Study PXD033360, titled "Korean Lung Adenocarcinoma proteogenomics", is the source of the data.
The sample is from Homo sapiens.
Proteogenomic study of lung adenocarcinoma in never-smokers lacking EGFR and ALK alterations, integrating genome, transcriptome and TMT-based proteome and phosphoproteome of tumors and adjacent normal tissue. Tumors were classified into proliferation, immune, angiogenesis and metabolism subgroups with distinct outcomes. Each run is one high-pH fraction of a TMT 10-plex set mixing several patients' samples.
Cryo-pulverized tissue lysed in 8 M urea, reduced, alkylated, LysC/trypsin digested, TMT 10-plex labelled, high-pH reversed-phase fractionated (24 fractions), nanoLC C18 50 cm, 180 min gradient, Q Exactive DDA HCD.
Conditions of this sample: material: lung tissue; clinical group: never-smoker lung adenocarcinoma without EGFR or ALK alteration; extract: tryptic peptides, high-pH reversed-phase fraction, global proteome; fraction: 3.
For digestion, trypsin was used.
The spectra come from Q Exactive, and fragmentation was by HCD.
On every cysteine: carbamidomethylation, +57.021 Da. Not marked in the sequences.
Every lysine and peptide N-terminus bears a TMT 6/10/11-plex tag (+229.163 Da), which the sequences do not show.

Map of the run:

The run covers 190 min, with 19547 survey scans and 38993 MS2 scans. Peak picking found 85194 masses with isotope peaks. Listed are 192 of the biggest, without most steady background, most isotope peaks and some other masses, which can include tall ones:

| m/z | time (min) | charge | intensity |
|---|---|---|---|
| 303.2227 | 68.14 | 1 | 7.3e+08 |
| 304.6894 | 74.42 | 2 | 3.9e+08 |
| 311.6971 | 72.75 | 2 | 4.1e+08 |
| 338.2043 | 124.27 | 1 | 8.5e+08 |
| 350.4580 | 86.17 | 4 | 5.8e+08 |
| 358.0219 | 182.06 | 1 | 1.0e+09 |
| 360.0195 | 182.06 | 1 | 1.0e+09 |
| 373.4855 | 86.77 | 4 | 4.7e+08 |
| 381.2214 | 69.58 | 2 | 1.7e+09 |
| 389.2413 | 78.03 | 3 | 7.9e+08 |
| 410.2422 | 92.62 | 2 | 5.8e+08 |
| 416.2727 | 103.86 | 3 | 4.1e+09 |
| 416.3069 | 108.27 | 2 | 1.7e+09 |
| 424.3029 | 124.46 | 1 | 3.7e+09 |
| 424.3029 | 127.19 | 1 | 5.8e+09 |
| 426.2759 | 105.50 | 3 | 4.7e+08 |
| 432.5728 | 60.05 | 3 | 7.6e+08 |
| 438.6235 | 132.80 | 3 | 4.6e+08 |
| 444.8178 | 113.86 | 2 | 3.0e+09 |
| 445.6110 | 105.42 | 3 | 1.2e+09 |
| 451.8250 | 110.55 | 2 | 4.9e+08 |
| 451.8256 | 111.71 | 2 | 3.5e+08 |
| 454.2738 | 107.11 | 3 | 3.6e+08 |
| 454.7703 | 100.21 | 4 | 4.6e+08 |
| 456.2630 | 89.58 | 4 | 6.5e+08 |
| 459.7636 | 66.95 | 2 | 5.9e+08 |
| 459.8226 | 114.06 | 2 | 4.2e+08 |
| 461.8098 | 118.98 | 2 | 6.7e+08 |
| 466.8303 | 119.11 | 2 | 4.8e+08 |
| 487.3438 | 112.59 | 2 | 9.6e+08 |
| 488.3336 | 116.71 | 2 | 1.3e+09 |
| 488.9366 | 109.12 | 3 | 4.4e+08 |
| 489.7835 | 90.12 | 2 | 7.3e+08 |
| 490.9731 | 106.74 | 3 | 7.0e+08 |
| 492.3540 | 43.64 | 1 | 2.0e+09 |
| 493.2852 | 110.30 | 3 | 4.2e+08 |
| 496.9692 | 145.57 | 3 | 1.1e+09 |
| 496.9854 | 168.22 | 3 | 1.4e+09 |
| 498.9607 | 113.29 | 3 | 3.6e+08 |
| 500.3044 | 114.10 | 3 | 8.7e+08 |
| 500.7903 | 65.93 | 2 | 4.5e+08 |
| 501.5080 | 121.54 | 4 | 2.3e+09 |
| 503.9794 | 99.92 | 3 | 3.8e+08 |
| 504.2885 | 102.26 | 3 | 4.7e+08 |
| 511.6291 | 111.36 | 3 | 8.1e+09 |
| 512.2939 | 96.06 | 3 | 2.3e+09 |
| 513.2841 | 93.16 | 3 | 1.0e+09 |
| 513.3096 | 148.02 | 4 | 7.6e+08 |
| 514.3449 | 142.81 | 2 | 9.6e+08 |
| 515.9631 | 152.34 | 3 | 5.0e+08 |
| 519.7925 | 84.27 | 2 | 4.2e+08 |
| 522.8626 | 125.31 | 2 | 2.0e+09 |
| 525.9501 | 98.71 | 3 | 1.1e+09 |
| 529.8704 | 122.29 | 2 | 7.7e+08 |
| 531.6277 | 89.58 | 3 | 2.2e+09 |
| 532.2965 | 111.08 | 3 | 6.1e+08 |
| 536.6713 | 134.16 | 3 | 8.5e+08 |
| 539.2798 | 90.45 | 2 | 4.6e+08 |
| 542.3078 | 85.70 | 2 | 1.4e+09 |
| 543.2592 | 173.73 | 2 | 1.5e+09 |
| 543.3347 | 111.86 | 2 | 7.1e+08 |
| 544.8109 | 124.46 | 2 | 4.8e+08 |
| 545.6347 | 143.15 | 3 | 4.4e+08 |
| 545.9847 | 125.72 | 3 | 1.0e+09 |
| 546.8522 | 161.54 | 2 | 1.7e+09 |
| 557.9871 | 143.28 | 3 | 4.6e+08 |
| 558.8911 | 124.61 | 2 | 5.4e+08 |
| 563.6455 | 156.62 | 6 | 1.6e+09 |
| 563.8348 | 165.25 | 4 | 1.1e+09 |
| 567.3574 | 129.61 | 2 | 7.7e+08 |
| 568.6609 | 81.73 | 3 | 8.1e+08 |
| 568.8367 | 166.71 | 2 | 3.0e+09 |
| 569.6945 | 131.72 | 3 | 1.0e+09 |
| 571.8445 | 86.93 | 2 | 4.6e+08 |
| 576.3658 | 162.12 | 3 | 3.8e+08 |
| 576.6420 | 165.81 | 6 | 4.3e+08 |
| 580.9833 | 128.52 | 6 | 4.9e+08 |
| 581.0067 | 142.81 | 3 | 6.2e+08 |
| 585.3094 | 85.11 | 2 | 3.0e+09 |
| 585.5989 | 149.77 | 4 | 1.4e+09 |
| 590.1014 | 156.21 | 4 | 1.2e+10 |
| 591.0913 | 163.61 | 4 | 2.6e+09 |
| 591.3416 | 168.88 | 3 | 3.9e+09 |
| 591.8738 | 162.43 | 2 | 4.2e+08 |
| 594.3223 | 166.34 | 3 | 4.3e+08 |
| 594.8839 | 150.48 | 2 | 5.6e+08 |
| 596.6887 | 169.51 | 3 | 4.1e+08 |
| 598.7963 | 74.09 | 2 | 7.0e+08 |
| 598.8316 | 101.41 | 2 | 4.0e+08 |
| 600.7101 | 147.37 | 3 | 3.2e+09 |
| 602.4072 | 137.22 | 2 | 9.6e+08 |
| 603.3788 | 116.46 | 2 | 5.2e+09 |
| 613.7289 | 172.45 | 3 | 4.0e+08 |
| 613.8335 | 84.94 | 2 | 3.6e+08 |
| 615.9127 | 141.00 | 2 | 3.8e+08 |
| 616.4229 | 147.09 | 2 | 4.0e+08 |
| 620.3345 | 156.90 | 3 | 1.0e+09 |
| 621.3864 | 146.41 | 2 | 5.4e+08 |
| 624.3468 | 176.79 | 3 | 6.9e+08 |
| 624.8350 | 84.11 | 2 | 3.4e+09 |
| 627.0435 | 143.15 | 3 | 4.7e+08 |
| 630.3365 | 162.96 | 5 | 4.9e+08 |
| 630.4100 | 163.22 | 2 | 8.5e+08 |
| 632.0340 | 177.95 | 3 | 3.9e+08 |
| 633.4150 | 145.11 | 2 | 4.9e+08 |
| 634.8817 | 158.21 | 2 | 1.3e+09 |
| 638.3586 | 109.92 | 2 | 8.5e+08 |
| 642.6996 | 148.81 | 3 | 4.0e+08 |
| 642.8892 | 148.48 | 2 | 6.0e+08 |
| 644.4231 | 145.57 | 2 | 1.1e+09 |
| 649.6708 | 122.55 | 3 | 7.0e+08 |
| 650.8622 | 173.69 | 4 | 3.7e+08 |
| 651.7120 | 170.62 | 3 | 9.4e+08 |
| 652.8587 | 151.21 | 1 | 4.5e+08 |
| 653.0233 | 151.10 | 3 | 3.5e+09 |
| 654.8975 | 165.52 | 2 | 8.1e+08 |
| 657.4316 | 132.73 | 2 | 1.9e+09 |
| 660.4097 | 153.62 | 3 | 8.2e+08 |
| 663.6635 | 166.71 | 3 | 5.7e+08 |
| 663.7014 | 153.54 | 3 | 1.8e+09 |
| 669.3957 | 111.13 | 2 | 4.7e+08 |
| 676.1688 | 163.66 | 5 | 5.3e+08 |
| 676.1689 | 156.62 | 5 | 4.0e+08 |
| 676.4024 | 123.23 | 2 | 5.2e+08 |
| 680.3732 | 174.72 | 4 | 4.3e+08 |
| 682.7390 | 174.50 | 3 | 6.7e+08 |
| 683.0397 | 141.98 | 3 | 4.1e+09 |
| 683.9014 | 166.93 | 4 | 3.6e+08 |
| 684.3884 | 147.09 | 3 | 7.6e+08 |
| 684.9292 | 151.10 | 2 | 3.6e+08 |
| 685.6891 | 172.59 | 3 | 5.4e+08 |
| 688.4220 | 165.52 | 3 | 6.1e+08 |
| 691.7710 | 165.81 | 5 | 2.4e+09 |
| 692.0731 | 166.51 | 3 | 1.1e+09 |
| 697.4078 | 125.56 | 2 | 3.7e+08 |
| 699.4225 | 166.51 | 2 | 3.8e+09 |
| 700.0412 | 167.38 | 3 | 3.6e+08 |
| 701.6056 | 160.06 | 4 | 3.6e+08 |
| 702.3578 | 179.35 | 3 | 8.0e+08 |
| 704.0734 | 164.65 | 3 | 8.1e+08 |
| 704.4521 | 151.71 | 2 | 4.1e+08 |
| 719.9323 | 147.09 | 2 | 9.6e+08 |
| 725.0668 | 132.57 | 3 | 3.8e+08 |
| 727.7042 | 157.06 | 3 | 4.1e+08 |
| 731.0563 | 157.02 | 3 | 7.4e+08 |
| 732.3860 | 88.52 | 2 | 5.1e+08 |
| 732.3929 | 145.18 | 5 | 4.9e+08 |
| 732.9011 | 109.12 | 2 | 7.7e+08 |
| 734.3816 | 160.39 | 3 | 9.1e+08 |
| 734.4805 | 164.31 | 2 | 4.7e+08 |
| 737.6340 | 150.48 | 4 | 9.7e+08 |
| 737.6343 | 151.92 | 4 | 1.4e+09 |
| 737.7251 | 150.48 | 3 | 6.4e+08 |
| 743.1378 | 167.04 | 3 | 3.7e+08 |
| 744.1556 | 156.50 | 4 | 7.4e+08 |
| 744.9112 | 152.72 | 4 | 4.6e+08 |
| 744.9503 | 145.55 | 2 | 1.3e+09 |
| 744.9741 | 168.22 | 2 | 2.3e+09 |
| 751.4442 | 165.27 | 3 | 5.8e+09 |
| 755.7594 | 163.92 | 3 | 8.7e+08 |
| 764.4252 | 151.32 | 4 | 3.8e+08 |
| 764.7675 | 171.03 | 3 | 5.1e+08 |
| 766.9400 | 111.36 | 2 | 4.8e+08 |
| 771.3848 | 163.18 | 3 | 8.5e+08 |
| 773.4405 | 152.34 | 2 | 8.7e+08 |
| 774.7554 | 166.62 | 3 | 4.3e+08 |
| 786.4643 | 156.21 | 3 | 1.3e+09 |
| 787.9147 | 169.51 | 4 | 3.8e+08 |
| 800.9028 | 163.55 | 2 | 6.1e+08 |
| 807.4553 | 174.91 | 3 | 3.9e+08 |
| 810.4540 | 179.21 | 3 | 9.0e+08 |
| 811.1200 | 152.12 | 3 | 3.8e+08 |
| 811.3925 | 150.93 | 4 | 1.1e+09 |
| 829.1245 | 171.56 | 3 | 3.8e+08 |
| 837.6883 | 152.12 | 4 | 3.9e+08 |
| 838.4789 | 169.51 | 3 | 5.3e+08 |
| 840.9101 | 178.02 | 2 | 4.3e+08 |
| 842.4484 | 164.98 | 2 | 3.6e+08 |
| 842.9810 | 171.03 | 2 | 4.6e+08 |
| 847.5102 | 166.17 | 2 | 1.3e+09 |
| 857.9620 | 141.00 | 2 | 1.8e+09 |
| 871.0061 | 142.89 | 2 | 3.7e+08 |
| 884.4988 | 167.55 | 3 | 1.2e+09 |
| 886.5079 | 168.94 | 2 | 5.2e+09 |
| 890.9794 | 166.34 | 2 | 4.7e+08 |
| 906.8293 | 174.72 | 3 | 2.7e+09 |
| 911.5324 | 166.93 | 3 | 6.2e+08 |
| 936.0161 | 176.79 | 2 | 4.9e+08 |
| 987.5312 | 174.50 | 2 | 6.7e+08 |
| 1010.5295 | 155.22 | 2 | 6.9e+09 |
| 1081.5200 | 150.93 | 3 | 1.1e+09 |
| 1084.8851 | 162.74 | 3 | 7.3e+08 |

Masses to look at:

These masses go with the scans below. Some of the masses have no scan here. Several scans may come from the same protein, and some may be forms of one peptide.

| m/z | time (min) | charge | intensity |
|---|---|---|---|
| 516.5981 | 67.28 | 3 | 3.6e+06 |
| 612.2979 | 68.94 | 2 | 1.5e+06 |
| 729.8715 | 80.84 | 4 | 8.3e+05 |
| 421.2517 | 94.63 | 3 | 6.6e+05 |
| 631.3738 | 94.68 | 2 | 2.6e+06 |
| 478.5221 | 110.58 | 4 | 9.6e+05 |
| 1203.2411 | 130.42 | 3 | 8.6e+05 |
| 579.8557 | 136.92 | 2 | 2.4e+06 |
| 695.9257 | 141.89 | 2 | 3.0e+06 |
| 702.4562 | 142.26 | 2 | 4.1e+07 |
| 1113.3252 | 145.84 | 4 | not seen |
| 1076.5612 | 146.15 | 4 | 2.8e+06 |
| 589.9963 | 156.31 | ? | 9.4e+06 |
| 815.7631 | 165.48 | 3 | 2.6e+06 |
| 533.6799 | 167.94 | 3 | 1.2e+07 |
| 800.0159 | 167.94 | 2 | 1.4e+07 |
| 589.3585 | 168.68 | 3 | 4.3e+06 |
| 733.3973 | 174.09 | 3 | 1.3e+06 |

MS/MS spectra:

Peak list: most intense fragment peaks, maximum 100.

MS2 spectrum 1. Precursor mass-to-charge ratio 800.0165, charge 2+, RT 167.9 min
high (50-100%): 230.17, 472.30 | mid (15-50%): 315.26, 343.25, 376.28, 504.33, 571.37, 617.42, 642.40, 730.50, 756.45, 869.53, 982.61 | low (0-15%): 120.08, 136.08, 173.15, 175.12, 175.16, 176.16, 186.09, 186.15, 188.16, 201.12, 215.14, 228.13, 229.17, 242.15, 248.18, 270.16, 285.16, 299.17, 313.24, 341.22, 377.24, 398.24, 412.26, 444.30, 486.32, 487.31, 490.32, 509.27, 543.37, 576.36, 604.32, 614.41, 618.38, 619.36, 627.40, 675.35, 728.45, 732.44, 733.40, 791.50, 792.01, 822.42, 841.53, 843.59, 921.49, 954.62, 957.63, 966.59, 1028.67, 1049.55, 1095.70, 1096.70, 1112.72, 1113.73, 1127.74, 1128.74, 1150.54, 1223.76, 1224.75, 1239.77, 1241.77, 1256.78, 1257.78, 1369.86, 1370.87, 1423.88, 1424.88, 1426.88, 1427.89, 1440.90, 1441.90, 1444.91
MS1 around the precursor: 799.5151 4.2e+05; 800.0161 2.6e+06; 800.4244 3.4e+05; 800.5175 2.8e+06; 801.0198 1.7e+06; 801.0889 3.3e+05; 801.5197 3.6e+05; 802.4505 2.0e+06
Leading candidate: LEVANLLLQK (very high, 99%)
Source protein: Ankyrin-3 (ANK3, Q12955)
Explained peaks:
376.28: y1
504.33: y2
617.42: y3
730.50: y4
843.59: y5
957.63: y6
1028.67: y7
1127.74: y8
1256.78: y9
343.25: b1
472.30: b2
571.37: b3
642.40: b4
756.45: b5
869.53: b6
982.61: b7
1095.70: b8
1223.76: b9
486.32: y2-H2O
487.31: y2-NH3
315.26: a1
444.30: a2
543.37: a3
614.41: a4
728.45: a5
841.53: a6
954.62: a7
791.50: p-NH3++
186.09: internal AN
228.13: internal NL
242.15: internal LQ
285.16: internal VAN
299.17: internal ANL
341.22: internal NLL
398.24: internal VANL
412.26: internal ANLL
230.17: intact tag
792.01: p-NH3++ isotope
1096.70: b8 isotope
1128.74: y8 isotope
1257.78: y9 isotope

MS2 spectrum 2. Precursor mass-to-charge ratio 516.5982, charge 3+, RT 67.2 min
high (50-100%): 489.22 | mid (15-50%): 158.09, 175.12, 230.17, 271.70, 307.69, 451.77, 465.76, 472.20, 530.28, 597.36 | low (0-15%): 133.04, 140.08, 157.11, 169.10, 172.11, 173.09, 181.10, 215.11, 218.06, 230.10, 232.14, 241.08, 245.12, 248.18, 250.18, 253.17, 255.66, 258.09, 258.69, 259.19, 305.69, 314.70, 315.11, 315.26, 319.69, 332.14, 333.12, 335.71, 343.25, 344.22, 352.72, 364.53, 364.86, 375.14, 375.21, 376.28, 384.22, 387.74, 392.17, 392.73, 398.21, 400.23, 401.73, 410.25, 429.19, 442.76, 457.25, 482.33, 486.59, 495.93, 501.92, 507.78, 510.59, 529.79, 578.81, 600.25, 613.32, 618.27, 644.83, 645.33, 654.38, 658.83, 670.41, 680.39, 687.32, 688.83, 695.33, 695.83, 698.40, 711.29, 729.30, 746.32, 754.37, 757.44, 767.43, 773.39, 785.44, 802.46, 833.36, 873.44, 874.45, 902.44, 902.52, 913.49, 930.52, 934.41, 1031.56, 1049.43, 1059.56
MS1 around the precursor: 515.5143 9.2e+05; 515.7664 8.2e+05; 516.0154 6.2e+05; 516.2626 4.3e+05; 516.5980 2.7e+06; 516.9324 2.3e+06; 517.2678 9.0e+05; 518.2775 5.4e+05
Leading candidate: IRDTSQEPCGR (very high, 99%)
Source protein: Ankyrin-3 (ANK3, Q12955)
Explained peaks:
175.12: y1
232.14: y2
392.17: y3
489.22: y4
245.12: y4++
618.27: y5
746.32: y6
833.36: y7
934.41: y8
1049.43: y9
343.25: b1
250.18: b2++
307.69: b3++
802.46: b5
401.73: b5++
930.52: b6
465.76: b6++
1059.56: b7
530.28: b7++
578.81: b8++
658.83: b9++
157.11: y1-H2O
158.09: y1-NH3
215.11: y2-NH3
375.14: y3-NH3
472.20: y4-NH3
600.25: y5-H2O
729.30: y6-NH3
482.33: b2-NH3
597.36: b3-NH3
698.40: b4-NH3
785.44: b5-NH3
392.73: b5-H2O++
913.49: b6-NH3
457.25: b6-NH3++
315.26: a1
902.52: a6
1031.56: a7
510.59: p-H2O+++
218.06: internal CG
230.10: internal PC-CO
258.09: internal PC
315.11: internal PCG
133.04: imm(C(cam))
230.17: intact tag

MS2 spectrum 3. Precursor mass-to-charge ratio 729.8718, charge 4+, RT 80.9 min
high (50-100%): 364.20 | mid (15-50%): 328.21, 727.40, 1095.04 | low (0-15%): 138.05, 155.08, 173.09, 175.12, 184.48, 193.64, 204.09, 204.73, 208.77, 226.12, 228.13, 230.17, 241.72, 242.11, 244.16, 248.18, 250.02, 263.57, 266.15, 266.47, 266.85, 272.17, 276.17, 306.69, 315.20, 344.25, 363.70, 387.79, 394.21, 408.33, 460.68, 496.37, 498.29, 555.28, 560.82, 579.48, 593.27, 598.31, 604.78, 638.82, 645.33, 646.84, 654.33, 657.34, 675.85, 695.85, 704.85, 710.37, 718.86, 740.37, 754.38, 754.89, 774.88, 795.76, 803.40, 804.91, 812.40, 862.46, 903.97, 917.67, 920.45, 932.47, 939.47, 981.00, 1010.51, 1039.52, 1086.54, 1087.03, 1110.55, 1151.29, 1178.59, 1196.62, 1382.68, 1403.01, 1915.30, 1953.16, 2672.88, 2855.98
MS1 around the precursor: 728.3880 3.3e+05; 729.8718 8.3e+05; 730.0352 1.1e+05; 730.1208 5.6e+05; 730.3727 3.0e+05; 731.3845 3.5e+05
Leading candidate: REPDPNGGGPTTASGPPAAAEEAQRPR picked at isotope +1 (high, 90%)
Source protein: Protein MTSS 1 (MTSS1, O43312)
Explained peaks:
175.12: y1
272.17: y2
598.31: y11++
646.84: y12++
718.86: y14++
754.38: y15++
804.91: y16++
932.47: y19++
1095.04: y23++
193.64: b1++
306.69: b3++
727.40: b4
364.20: b4++
555.28: b9++
654.33: b11++
704.85: b12++
740.37: b13++
812.40: b15++
939.47: y8-NH3
1010.51: y9-NH3
1178.59: y11-NH3
498.29: b2-NH3
710.37: b4-NH3
645.33: b11-H2O++
695.85: b12-H2O++
774.88: b14-H2O++
803.40: b15-H2O++
155.08: internal GP
173.09: internal TA
242.11: internal SGP
266.15: internal PPA
230.17: intact tag
754.89: y15++ isotope

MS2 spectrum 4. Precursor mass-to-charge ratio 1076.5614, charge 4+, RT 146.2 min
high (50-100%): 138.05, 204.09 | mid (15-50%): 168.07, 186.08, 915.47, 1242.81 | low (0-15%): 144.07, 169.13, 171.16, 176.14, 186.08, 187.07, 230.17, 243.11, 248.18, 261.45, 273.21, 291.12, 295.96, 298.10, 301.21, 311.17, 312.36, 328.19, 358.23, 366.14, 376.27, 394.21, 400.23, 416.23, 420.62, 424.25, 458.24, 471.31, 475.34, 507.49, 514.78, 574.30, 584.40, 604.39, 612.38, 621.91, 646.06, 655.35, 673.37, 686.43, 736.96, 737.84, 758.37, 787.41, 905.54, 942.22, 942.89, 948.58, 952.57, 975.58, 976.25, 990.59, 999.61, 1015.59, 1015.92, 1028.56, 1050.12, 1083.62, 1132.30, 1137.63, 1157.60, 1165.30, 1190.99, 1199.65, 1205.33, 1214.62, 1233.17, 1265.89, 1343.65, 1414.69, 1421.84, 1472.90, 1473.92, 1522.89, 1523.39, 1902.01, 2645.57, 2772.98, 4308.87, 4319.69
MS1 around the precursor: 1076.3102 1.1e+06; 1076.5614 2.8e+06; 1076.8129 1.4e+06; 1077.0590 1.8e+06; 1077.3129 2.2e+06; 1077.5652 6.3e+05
Leading candidate: ADGTVNQIEGEATPVN[Glycan:HexNAc2Hex3]LTEPAKLEVK (high, 90%)
Source protein: Apolipoprotein D (APOD, P05090)
Explained peaks:
376.27: y1
475.34: y2
604.39: y3
1242.81: y7
621.91: y7++
686.43: y8++
1472.90: y9
736.96: y9++
948.58: y13++
301.21: b1
416.23: b2
574.30: b4
673.37: b5
787.41: b6
915.47: b7
1028.56: b8
1157.60: b9
1214.62: b10
1343.65: b11
1414.69: b12
990.59: y14-NH3++
655.35: b5-H2O
273.21: a1
138.05: HexNAc fragment
144.07: HexNAc fragment
168.07: HexNAc-2H2O
186.08: HexNAc-H2O
204.09: HexNAc
366.14: HexHexNAc
1137.63: Y0+++
1205.33: Y1+++
187.07: internal EG
243.11: internal NQ
311.17: internal PVN
424.25: internal PVNL
230.17: intact tag

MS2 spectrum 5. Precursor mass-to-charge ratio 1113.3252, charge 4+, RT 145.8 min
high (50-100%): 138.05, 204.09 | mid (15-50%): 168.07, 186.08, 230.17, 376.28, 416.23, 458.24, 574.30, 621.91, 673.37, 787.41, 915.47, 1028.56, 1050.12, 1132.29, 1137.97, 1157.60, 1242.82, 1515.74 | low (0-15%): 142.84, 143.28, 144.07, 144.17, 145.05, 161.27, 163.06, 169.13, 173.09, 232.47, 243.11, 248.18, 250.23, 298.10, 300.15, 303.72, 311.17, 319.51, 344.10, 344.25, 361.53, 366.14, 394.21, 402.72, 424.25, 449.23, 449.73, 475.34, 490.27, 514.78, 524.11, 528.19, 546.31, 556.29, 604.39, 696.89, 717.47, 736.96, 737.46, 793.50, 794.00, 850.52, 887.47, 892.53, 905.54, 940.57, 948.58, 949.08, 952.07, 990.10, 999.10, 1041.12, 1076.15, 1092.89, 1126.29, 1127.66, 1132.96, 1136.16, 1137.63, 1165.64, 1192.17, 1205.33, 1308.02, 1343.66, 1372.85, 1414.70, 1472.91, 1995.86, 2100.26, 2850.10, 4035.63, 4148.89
Leading candidate: ADGTVNQIEGEATPVNLTEPAKLEVK with an N-glycan of about 1038 Da, composition not settled, taking the precursor as the M+1 isotope peak (high, 90%)
Source protein: Apolipoprotein D (APOD, P05090)
Explained peaks:
376.28: y1
475.34: y2
604.39: y3
717.47: y4
1242.82: y7
621.91: y7++
1472.91: y9
736.96: y9++
793.50: y10++
850.52: y11++
948.58: y13++
999.10: y14++
1127.66: y17++
1192.17: y18++
416.23: b2
574.30: b4
673.37: b5
787.41: b6
915.47: b7
1028.56: b8
1157.60: b9
1343.66: b11
1414.70: b12
1515.74: b13
990.10: y14-H2O++
556.29: b4-H2O
546.31: a4
887.47: a7
138.05: HexNAc fragment
144.07: HexNAc fragment
168.07: HexNAc-2H2O
186.08: HexNAc-H2O
204.09: HexNAc
366.14: HexHexNAc
528.19: Hex2HexNAc
1137.63: Y0+++
1205.33: Y1+++
173.09: internal AT
243.11: internal NQ
300.15: internal IEG
311.17: internal PVN
424.25: internal PVNL
230.17: intact tag
737.46: y9++ isotope
794.00: y10++ isotope
1137.97: Y0+++ isotope

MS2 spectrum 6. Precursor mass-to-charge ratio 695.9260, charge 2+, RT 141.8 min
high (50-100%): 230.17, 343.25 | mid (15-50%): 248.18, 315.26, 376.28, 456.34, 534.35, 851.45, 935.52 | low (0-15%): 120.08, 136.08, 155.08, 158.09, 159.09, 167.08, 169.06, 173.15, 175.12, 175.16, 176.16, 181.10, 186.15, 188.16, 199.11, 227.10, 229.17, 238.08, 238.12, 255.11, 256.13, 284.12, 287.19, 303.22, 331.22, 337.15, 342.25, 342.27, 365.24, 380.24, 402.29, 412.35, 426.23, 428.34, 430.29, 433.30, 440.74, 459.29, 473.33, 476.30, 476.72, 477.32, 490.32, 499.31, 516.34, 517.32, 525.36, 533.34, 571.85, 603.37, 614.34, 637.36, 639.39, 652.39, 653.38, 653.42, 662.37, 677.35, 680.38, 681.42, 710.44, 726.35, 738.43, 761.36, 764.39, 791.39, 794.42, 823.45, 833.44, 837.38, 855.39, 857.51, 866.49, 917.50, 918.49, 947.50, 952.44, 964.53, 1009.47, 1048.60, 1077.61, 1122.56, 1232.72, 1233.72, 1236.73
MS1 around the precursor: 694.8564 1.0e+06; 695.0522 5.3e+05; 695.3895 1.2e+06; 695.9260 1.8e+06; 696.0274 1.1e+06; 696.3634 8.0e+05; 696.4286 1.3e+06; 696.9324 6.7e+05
Leading candidate: no reliable match

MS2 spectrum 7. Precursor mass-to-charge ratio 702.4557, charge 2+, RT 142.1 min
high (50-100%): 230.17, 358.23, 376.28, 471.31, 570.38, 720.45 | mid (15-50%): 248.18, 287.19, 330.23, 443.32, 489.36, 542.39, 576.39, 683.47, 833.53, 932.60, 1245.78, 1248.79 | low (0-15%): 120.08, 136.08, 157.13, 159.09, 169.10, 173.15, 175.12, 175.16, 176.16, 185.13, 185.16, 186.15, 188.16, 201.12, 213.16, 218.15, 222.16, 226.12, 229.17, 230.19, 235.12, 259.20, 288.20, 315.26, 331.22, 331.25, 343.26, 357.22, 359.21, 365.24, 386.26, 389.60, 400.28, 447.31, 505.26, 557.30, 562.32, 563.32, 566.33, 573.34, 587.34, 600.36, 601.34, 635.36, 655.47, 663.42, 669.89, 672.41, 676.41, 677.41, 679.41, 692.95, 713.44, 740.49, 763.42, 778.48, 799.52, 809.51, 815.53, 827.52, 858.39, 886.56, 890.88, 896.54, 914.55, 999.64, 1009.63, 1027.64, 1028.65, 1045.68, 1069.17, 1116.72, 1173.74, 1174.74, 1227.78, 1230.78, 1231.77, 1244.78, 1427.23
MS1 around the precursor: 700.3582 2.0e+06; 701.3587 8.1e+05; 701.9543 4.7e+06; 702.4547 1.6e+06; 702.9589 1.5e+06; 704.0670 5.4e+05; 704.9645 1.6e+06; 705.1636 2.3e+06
Leading candidate: no peptide assigned

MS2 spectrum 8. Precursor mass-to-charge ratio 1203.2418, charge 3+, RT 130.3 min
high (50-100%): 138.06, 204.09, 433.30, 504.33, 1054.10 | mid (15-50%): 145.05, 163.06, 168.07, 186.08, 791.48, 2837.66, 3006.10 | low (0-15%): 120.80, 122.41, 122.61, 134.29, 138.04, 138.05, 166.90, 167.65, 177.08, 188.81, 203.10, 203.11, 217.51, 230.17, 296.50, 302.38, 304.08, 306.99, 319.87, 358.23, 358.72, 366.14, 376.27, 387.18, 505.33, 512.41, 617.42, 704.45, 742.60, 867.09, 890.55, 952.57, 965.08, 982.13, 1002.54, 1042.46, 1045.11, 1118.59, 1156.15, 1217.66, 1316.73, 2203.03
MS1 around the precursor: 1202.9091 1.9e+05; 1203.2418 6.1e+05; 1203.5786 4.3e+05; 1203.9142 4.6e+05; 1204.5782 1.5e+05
Leading candidate: QSN[Glycan:HexNAc2Hex8]GSIVVVSSLAGK picked at isotope +1 (high, 90%)
Source protein: 11-beta-hydroxysteroid dehydrogenase 1 (HSD11B1, P28845)
Explained peaks:
376.27: y1
433.30: y2
504.33: y3
617.42: y4
704.45: y5
791.48: y6
890.55: y7
358.23: b1
138.06: HexNAc fragment
168.07: HexNAc-2H2O
186.08: HexNAc-H2O
204.09: HexNAc
366.14: HexHexNAc
952.57: Y0++
1054.10: Y1++
230.17: intact tag

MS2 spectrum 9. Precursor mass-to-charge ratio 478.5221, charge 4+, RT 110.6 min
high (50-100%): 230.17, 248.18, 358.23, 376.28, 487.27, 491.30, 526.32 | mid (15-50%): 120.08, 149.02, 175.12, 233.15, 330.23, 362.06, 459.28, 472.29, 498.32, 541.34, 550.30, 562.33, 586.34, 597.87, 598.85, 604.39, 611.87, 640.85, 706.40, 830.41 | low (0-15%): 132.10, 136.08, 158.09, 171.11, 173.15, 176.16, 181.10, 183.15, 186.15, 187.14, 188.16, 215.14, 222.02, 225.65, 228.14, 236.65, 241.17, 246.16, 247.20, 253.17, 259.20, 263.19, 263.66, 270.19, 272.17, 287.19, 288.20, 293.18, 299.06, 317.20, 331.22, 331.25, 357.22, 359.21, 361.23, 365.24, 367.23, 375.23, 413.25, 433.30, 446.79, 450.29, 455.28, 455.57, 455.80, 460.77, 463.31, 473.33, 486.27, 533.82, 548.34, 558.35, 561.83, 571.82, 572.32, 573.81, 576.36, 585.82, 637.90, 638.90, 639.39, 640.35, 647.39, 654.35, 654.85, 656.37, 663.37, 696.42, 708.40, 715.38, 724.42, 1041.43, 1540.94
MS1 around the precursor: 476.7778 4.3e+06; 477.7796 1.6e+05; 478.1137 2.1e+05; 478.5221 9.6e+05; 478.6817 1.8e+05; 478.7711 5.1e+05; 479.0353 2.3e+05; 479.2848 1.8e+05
Leading candidate: GAEVEDLRAHIDK (very high, 99%)
Source protein: Kinesin-like protein KIF1C (KIF1C, O43896)
Explained peaks:
376.28: y1
491.30: y2
246.16: y2++
604.39: y3
541.34: y7++
361.23: y7+++
598.85: y8++
663.37: y9++
287.19: b1
358.23: b2
487.27: b3
586.34: b4
715.38: b5
830.41: b6
550.30: b8++
585.82: b9++
654.35: b10++
724.42: y4-NH3
654.85: y9-NH3++
259.20: a1
330.23: a2
459.28: a3
558.35: a4
228.14: internal RA
270.19: internal LR
230.17: intact tag

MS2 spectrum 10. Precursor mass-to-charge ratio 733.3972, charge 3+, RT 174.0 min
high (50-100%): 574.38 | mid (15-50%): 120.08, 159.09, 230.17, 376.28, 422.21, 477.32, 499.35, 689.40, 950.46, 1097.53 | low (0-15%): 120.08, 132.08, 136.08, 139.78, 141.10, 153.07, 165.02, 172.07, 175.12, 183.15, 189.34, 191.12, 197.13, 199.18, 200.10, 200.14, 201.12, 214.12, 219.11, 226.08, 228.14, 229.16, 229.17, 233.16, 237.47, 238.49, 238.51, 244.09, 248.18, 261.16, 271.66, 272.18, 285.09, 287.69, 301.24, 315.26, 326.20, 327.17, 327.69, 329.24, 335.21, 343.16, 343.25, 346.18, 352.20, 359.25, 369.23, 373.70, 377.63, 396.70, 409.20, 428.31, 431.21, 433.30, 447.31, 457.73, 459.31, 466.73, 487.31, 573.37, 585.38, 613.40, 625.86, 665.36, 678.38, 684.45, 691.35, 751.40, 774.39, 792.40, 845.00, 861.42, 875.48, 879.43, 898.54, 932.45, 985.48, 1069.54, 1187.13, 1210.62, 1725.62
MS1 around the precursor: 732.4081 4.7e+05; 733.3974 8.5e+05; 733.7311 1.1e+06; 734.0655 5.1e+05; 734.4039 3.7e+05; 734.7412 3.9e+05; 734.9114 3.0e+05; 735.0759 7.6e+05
Leading candidate: no peptide assigned

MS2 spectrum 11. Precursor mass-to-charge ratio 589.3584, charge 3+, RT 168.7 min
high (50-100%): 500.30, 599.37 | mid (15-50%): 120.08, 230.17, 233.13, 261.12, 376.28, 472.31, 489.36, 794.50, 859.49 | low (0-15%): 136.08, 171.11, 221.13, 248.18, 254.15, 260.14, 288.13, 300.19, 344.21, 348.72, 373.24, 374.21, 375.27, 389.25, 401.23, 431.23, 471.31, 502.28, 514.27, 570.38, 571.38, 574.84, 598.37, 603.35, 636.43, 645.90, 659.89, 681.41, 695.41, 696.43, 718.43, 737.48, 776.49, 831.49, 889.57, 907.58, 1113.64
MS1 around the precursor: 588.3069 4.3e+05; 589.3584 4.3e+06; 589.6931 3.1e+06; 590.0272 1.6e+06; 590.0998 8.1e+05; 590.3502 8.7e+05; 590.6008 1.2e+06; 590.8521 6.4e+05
Leading candidate: GGGVVPYLGTFLK (very high, 99%)
Source protein: Ral guanine nucleotide dissociation stimulator-like 2 (RGL2, O15211)
Explained peaks:
376.28: y1
489.36: y2
636.43: y3
737.48: y4
794.50: y5
907.58: y6
344.21: b2
401.23: b3
500.30: b4
599.37: b5
696.43: b6
859.49: b7
776.49: y5-H2O
889.57: y6-H2O
373.24: a3
472.31: a4
571.38: a5
831.49: a7
171.11: internal LG
233.13: internal PY-CO
261.12: internal PY
374.21: internal PYL
431.23: internal PYLG
120.08: imm(F)
136.08: imm(Y)
230.17: intact tag

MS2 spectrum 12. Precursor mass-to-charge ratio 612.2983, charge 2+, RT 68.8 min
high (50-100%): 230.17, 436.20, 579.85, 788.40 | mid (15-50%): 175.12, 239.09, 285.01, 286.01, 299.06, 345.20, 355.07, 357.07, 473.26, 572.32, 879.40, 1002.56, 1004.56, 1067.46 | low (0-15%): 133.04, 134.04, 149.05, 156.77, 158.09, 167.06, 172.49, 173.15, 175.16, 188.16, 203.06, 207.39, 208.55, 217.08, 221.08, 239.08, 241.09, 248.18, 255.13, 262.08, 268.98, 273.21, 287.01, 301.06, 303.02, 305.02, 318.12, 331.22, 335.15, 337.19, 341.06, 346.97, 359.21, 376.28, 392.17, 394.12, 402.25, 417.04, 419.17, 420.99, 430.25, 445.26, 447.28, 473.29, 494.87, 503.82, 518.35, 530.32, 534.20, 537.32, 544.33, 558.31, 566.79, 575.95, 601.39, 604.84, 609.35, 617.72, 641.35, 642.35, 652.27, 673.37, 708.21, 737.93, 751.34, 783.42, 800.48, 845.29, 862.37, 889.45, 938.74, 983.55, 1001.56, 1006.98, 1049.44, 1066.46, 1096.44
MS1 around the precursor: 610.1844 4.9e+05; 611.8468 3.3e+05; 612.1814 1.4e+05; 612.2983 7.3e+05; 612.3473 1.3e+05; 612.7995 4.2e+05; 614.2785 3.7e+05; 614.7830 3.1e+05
Leading candidate: DQVTDTCR (very high, 99%)
Source protein: Carbohydrate sulfotransferase 11 (CHST11, Q9NPF2)
Explained peaks:
175.12: y1
335.15: y2
436.20: y3
652.27: y5
751.34: y6
879.40: y7
345.20: b1
473.26: b2
572.32: b3
673.37: b4
788.40: b5
889.45: b6
158.09: y1-NH3
318.12: y2-NH3
419.17: y3-NH3
534.20: y4-NH3
862.37: y7-NH3
445.26: a2
544.33: a3
133.04: imm(C(cam))
230.17: intact tag

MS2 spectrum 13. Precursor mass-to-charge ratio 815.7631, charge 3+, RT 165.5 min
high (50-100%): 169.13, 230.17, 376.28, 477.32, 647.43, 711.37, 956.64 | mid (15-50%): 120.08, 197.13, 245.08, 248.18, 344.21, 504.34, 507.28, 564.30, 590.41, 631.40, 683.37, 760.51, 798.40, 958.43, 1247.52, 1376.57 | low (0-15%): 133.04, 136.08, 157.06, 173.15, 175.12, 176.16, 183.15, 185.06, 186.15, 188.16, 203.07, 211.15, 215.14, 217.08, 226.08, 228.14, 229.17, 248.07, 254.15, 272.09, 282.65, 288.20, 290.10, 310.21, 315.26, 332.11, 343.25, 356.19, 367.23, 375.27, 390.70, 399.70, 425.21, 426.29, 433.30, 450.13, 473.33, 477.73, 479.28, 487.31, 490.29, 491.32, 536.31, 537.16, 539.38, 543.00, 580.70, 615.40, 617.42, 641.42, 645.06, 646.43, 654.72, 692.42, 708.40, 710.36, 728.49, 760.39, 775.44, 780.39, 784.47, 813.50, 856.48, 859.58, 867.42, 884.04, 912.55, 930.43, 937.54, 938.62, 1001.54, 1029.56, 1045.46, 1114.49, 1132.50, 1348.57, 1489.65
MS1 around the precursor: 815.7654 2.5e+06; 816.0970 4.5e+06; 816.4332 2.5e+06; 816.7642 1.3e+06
Leading candidate: NYGFSCSSDELPVLGLTK (very high, 99%)
Source protein: Galectin-3-binding protein (LGALS3BP, Q08380)
Explained peaks:
376.28: y1
477.32: y2
590.41: y3
647.43: y4
760.51: y5
859.58: y6
956.64: y7
344.21: b1
507.28: b2
564.30: b3
711.37: b4
798.40: b5
958.43: b6
1045.46: b7
1132.50: b8
1247.52: b9
1376.57: b10
1489.65: b11
938.62: y7-H2O
780.39: b5-H2O
1114.49: b8-H2O
479.28: a2
536.31: a3
683.37: a4
930.43: a6
1348.57: a10
169.13: internal PV-CO
183.15: internal LP-CO
185.06: internal SD-H2O
197.13: internal PV
203.07: internal SD
211.15: internal LP
215.14: internal LT
217.08: internal DE-CO
245.08: internal DE
248.07: internal SC
272.09: internal SSD-H2O
290.10: internal SSD
310.21: internal LPV
332.11: internal SDE
367.23: internal PVLG
450.13: internal CSSD
120.08: imm(F)
133.04: imm(C(cam))
136.08: imm(Y)
230.17: intact tag

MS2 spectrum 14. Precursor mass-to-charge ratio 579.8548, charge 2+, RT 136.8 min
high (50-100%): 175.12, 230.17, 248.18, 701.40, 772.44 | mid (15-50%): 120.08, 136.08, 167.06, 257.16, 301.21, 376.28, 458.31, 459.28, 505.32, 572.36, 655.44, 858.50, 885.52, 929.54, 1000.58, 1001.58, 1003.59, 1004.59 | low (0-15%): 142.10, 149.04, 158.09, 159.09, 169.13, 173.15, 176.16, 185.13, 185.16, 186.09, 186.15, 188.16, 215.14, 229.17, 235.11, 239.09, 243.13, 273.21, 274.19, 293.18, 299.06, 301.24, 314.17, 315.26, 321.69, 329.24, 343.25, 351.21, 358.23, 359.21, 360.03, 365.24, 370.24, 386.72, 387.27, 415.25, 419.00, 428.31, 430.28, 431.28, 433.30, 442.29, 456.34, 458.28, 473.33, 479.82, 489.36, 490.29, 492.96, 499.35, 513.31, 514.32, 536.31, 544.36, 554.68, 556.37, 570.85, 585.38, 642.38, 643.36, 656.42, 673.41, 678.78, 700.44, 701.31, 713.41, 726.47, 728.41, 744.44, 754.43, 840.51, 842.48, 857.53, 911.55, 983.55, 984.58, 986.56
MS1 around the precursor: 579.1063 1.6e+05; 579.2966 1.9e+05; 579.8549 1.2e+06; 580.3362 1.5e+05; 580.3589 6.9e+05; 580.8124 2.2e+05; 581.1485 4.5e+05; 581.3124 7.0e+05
Leading candidate: AGTLEALVR (very high, 99%)
Source protein: Ral guanine nucleotide dissociation stimulator-like 2 (RGL2, O15211)
Explained peaks:
175.12: y1
274.19: y2
387.27: y3
458.31: y4
700.44: y6
858.50: y8
301.21: b1
358.23: b2
459.28: b3
572.36: b4
701.40: b5
772.44: b6
885.52: b7
158.09: y1-NH3
257.16: y2-NH3
370.24: y3-NH3
754.43: b6-H2O
273.21: a1
431.28: a3
544.36: a4
673.41: a5
744.44: a6
857.53: a7
570.85: p-H2O++
314.17: internal LEA
230.17: intact tag

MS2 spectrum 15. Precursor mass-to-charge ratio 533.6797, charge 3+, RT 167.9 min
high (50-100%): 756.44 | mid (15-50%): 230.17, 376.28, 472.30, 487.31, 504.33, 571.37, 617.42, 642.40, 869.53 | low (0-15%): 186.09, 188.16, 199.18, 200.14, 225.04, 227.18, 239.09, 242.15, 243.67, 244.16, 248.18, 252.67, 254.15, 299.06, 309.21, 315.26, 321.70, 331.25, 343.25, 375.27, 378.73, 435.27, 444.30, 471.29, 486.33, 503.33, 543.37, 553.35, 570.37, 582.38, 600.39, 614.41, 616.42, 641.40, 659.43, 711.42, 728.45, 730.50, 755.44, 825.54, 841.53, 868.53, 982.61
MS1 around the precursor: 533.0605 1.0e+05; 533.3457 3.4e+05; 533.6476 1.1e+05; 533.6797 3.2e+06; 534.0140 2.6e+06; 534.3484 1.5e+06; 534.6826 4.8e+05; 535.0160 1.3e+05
Same neutral mass as scan 1, in a different charge state and at about the same time. The peaks in common include that scan's b4, b5, b6, b7, y1, y2, y3 and y4.
Leading candidate: LEVANLLLQK (very high, 99%)
Source protein: Ankyrin-3 (ANK3, Q12955)
Explained peaks:
376.28: y1
504.33: y2
252.67: y2++
617.42: y3
309.21: y3++
730.50: y4
343.25: b1
472.30: b2
571.37: b3
642.40: b4
756.44: b5
869.53: b6
982.61: b7
486.33: y2-H2O
487.31: y2-NH3
244.16: y2-NH3++
600.39: y3-NH3
553.35: b3-H2O
315.26: a1
444.30: a2
543.37: a3
614.41: a4
728.45: a5
841.53: a6
186.09: internal AN
199.18: internal LL-CO
227.18: internal LL
242.15: internal LQ
230.17: intact tag

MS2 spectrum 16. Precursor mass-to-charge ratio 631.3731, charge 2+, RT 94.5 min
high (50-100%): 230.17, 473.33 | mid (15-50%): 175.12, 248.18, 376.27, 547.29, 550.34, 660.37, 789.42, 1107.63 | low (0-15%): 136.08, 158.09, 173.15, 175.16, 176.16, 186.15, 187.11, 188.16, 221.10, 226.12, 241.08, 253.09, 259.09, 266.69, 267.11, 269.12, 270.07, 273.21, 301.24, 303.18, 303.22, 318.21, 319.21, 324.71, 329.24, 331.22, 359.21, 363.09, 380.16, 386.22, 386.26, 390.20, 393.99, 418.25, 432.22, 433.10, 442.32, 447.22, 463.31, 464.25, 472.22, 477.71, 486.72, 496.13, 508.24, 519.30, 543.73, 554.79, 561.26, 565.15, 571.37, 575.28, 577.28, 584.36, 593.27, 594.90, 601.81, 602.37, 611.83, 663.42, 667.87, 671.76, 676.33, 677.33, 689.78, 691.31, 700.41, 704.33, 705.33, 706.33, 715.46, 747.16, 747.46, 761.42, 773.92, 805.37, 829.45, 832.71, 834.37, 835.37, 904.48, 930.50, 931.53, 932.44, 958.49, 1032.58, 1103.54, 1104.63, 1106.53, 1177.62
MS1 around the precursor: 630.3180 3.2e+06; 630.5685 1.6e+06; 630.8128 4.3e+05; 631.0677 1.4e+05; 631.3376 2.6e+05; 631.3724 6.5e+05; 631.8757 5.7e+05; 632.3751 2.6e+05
Leading candidate: TSEIEPK (very high, 99%)
Source protein: TP53-binding protein 1 (TP53BP1, Q12888)
Explained peaks:
376.27: y1
473.33: y2
602.37: y3
715.46: y4
931.53: y6
331.22: b1
418.25: b2
547.29: b3
660.37: b4
789.42: b5
584.36: y3-H2O
303.22: a1
519.30: a3
761.42: a5
230.17: intact tag

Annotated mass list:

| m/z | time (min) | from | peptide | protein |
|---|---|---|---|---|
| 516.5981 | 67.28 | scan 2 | IRDTSQEPCGR | ANK3 |
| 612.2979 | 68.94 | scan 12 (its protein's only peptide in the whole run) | DQVTDTCR | CHST11 (rests on one peptide) |
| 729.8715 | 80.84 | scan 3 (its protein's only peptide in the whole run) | REPDPNGGGPTTASGPPAAAEEAQRPR picked at isotope +1 | MTSS1 (rests on one peptide) |
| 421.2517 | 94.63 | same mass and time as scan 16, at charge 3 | TSEIEPK | TP53BP1 |
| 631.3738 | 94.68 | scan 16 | TSEIEPK | TP53BP1 |
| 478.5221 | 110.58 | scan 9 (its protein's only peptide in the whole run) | GAEVEDLRAHIDK | KIF1C (rests on one peptide) |
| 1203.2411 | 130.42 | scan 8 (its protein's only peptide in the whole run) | QSN[Glycan:HexNAc2Hex8]GSIVVVSSLAGK picked at isotope +1 | HSD11B1 (rests on one peptide) |
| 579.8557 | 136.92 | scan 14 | AGTLEALVR | RGL2 |
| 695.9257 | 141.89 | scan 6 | unassigned | - |
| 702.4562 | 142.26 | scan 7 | unassigned | - |
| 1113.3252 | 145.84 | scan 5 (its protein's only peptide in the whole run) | ADGTVNQIEGEATPVNLTEPAKLEVK, glycosylated (about 1038 Da of glycan, composition uncertain), taking the precursor as the M+1 isotope peak | APOD (rests on one peptide) |
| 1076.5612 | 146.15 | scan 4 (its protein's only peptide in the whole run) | ADGTVNQIEGEATPVN[Glycan:HexNAc2Hex3]LTEPAKLEVK | APOD (rests on one peptide) |
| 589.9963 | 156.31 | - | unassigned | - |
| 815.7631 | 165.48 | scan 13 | NYGFSCSSDELPVLGLTK | LGALS3BP |
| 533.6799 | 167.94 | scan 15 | LEVANLLLQK | ANK3 |
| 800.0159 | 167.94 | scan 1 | LEVANLLLQK | ANK3 |
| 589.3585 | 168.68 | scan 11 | GGGVVPYLGTFLK | RGL2 |
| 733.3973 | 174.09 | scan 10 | unassigned | - |

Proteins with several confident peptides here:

- Scans 1, 2 and 15: 2 peptides of Ankyrin-3 (ANK3, Q12955). These scans cover residues 578-587 and 1401-1411 of its 4377 residues.
- Scans 11 and 14: 2 peptides of Ral guanine nucleotide dissociation stimulator-like 2 (RGL2, O15211). These scans cover residues 94-102 and 425-437 of its 777 residues.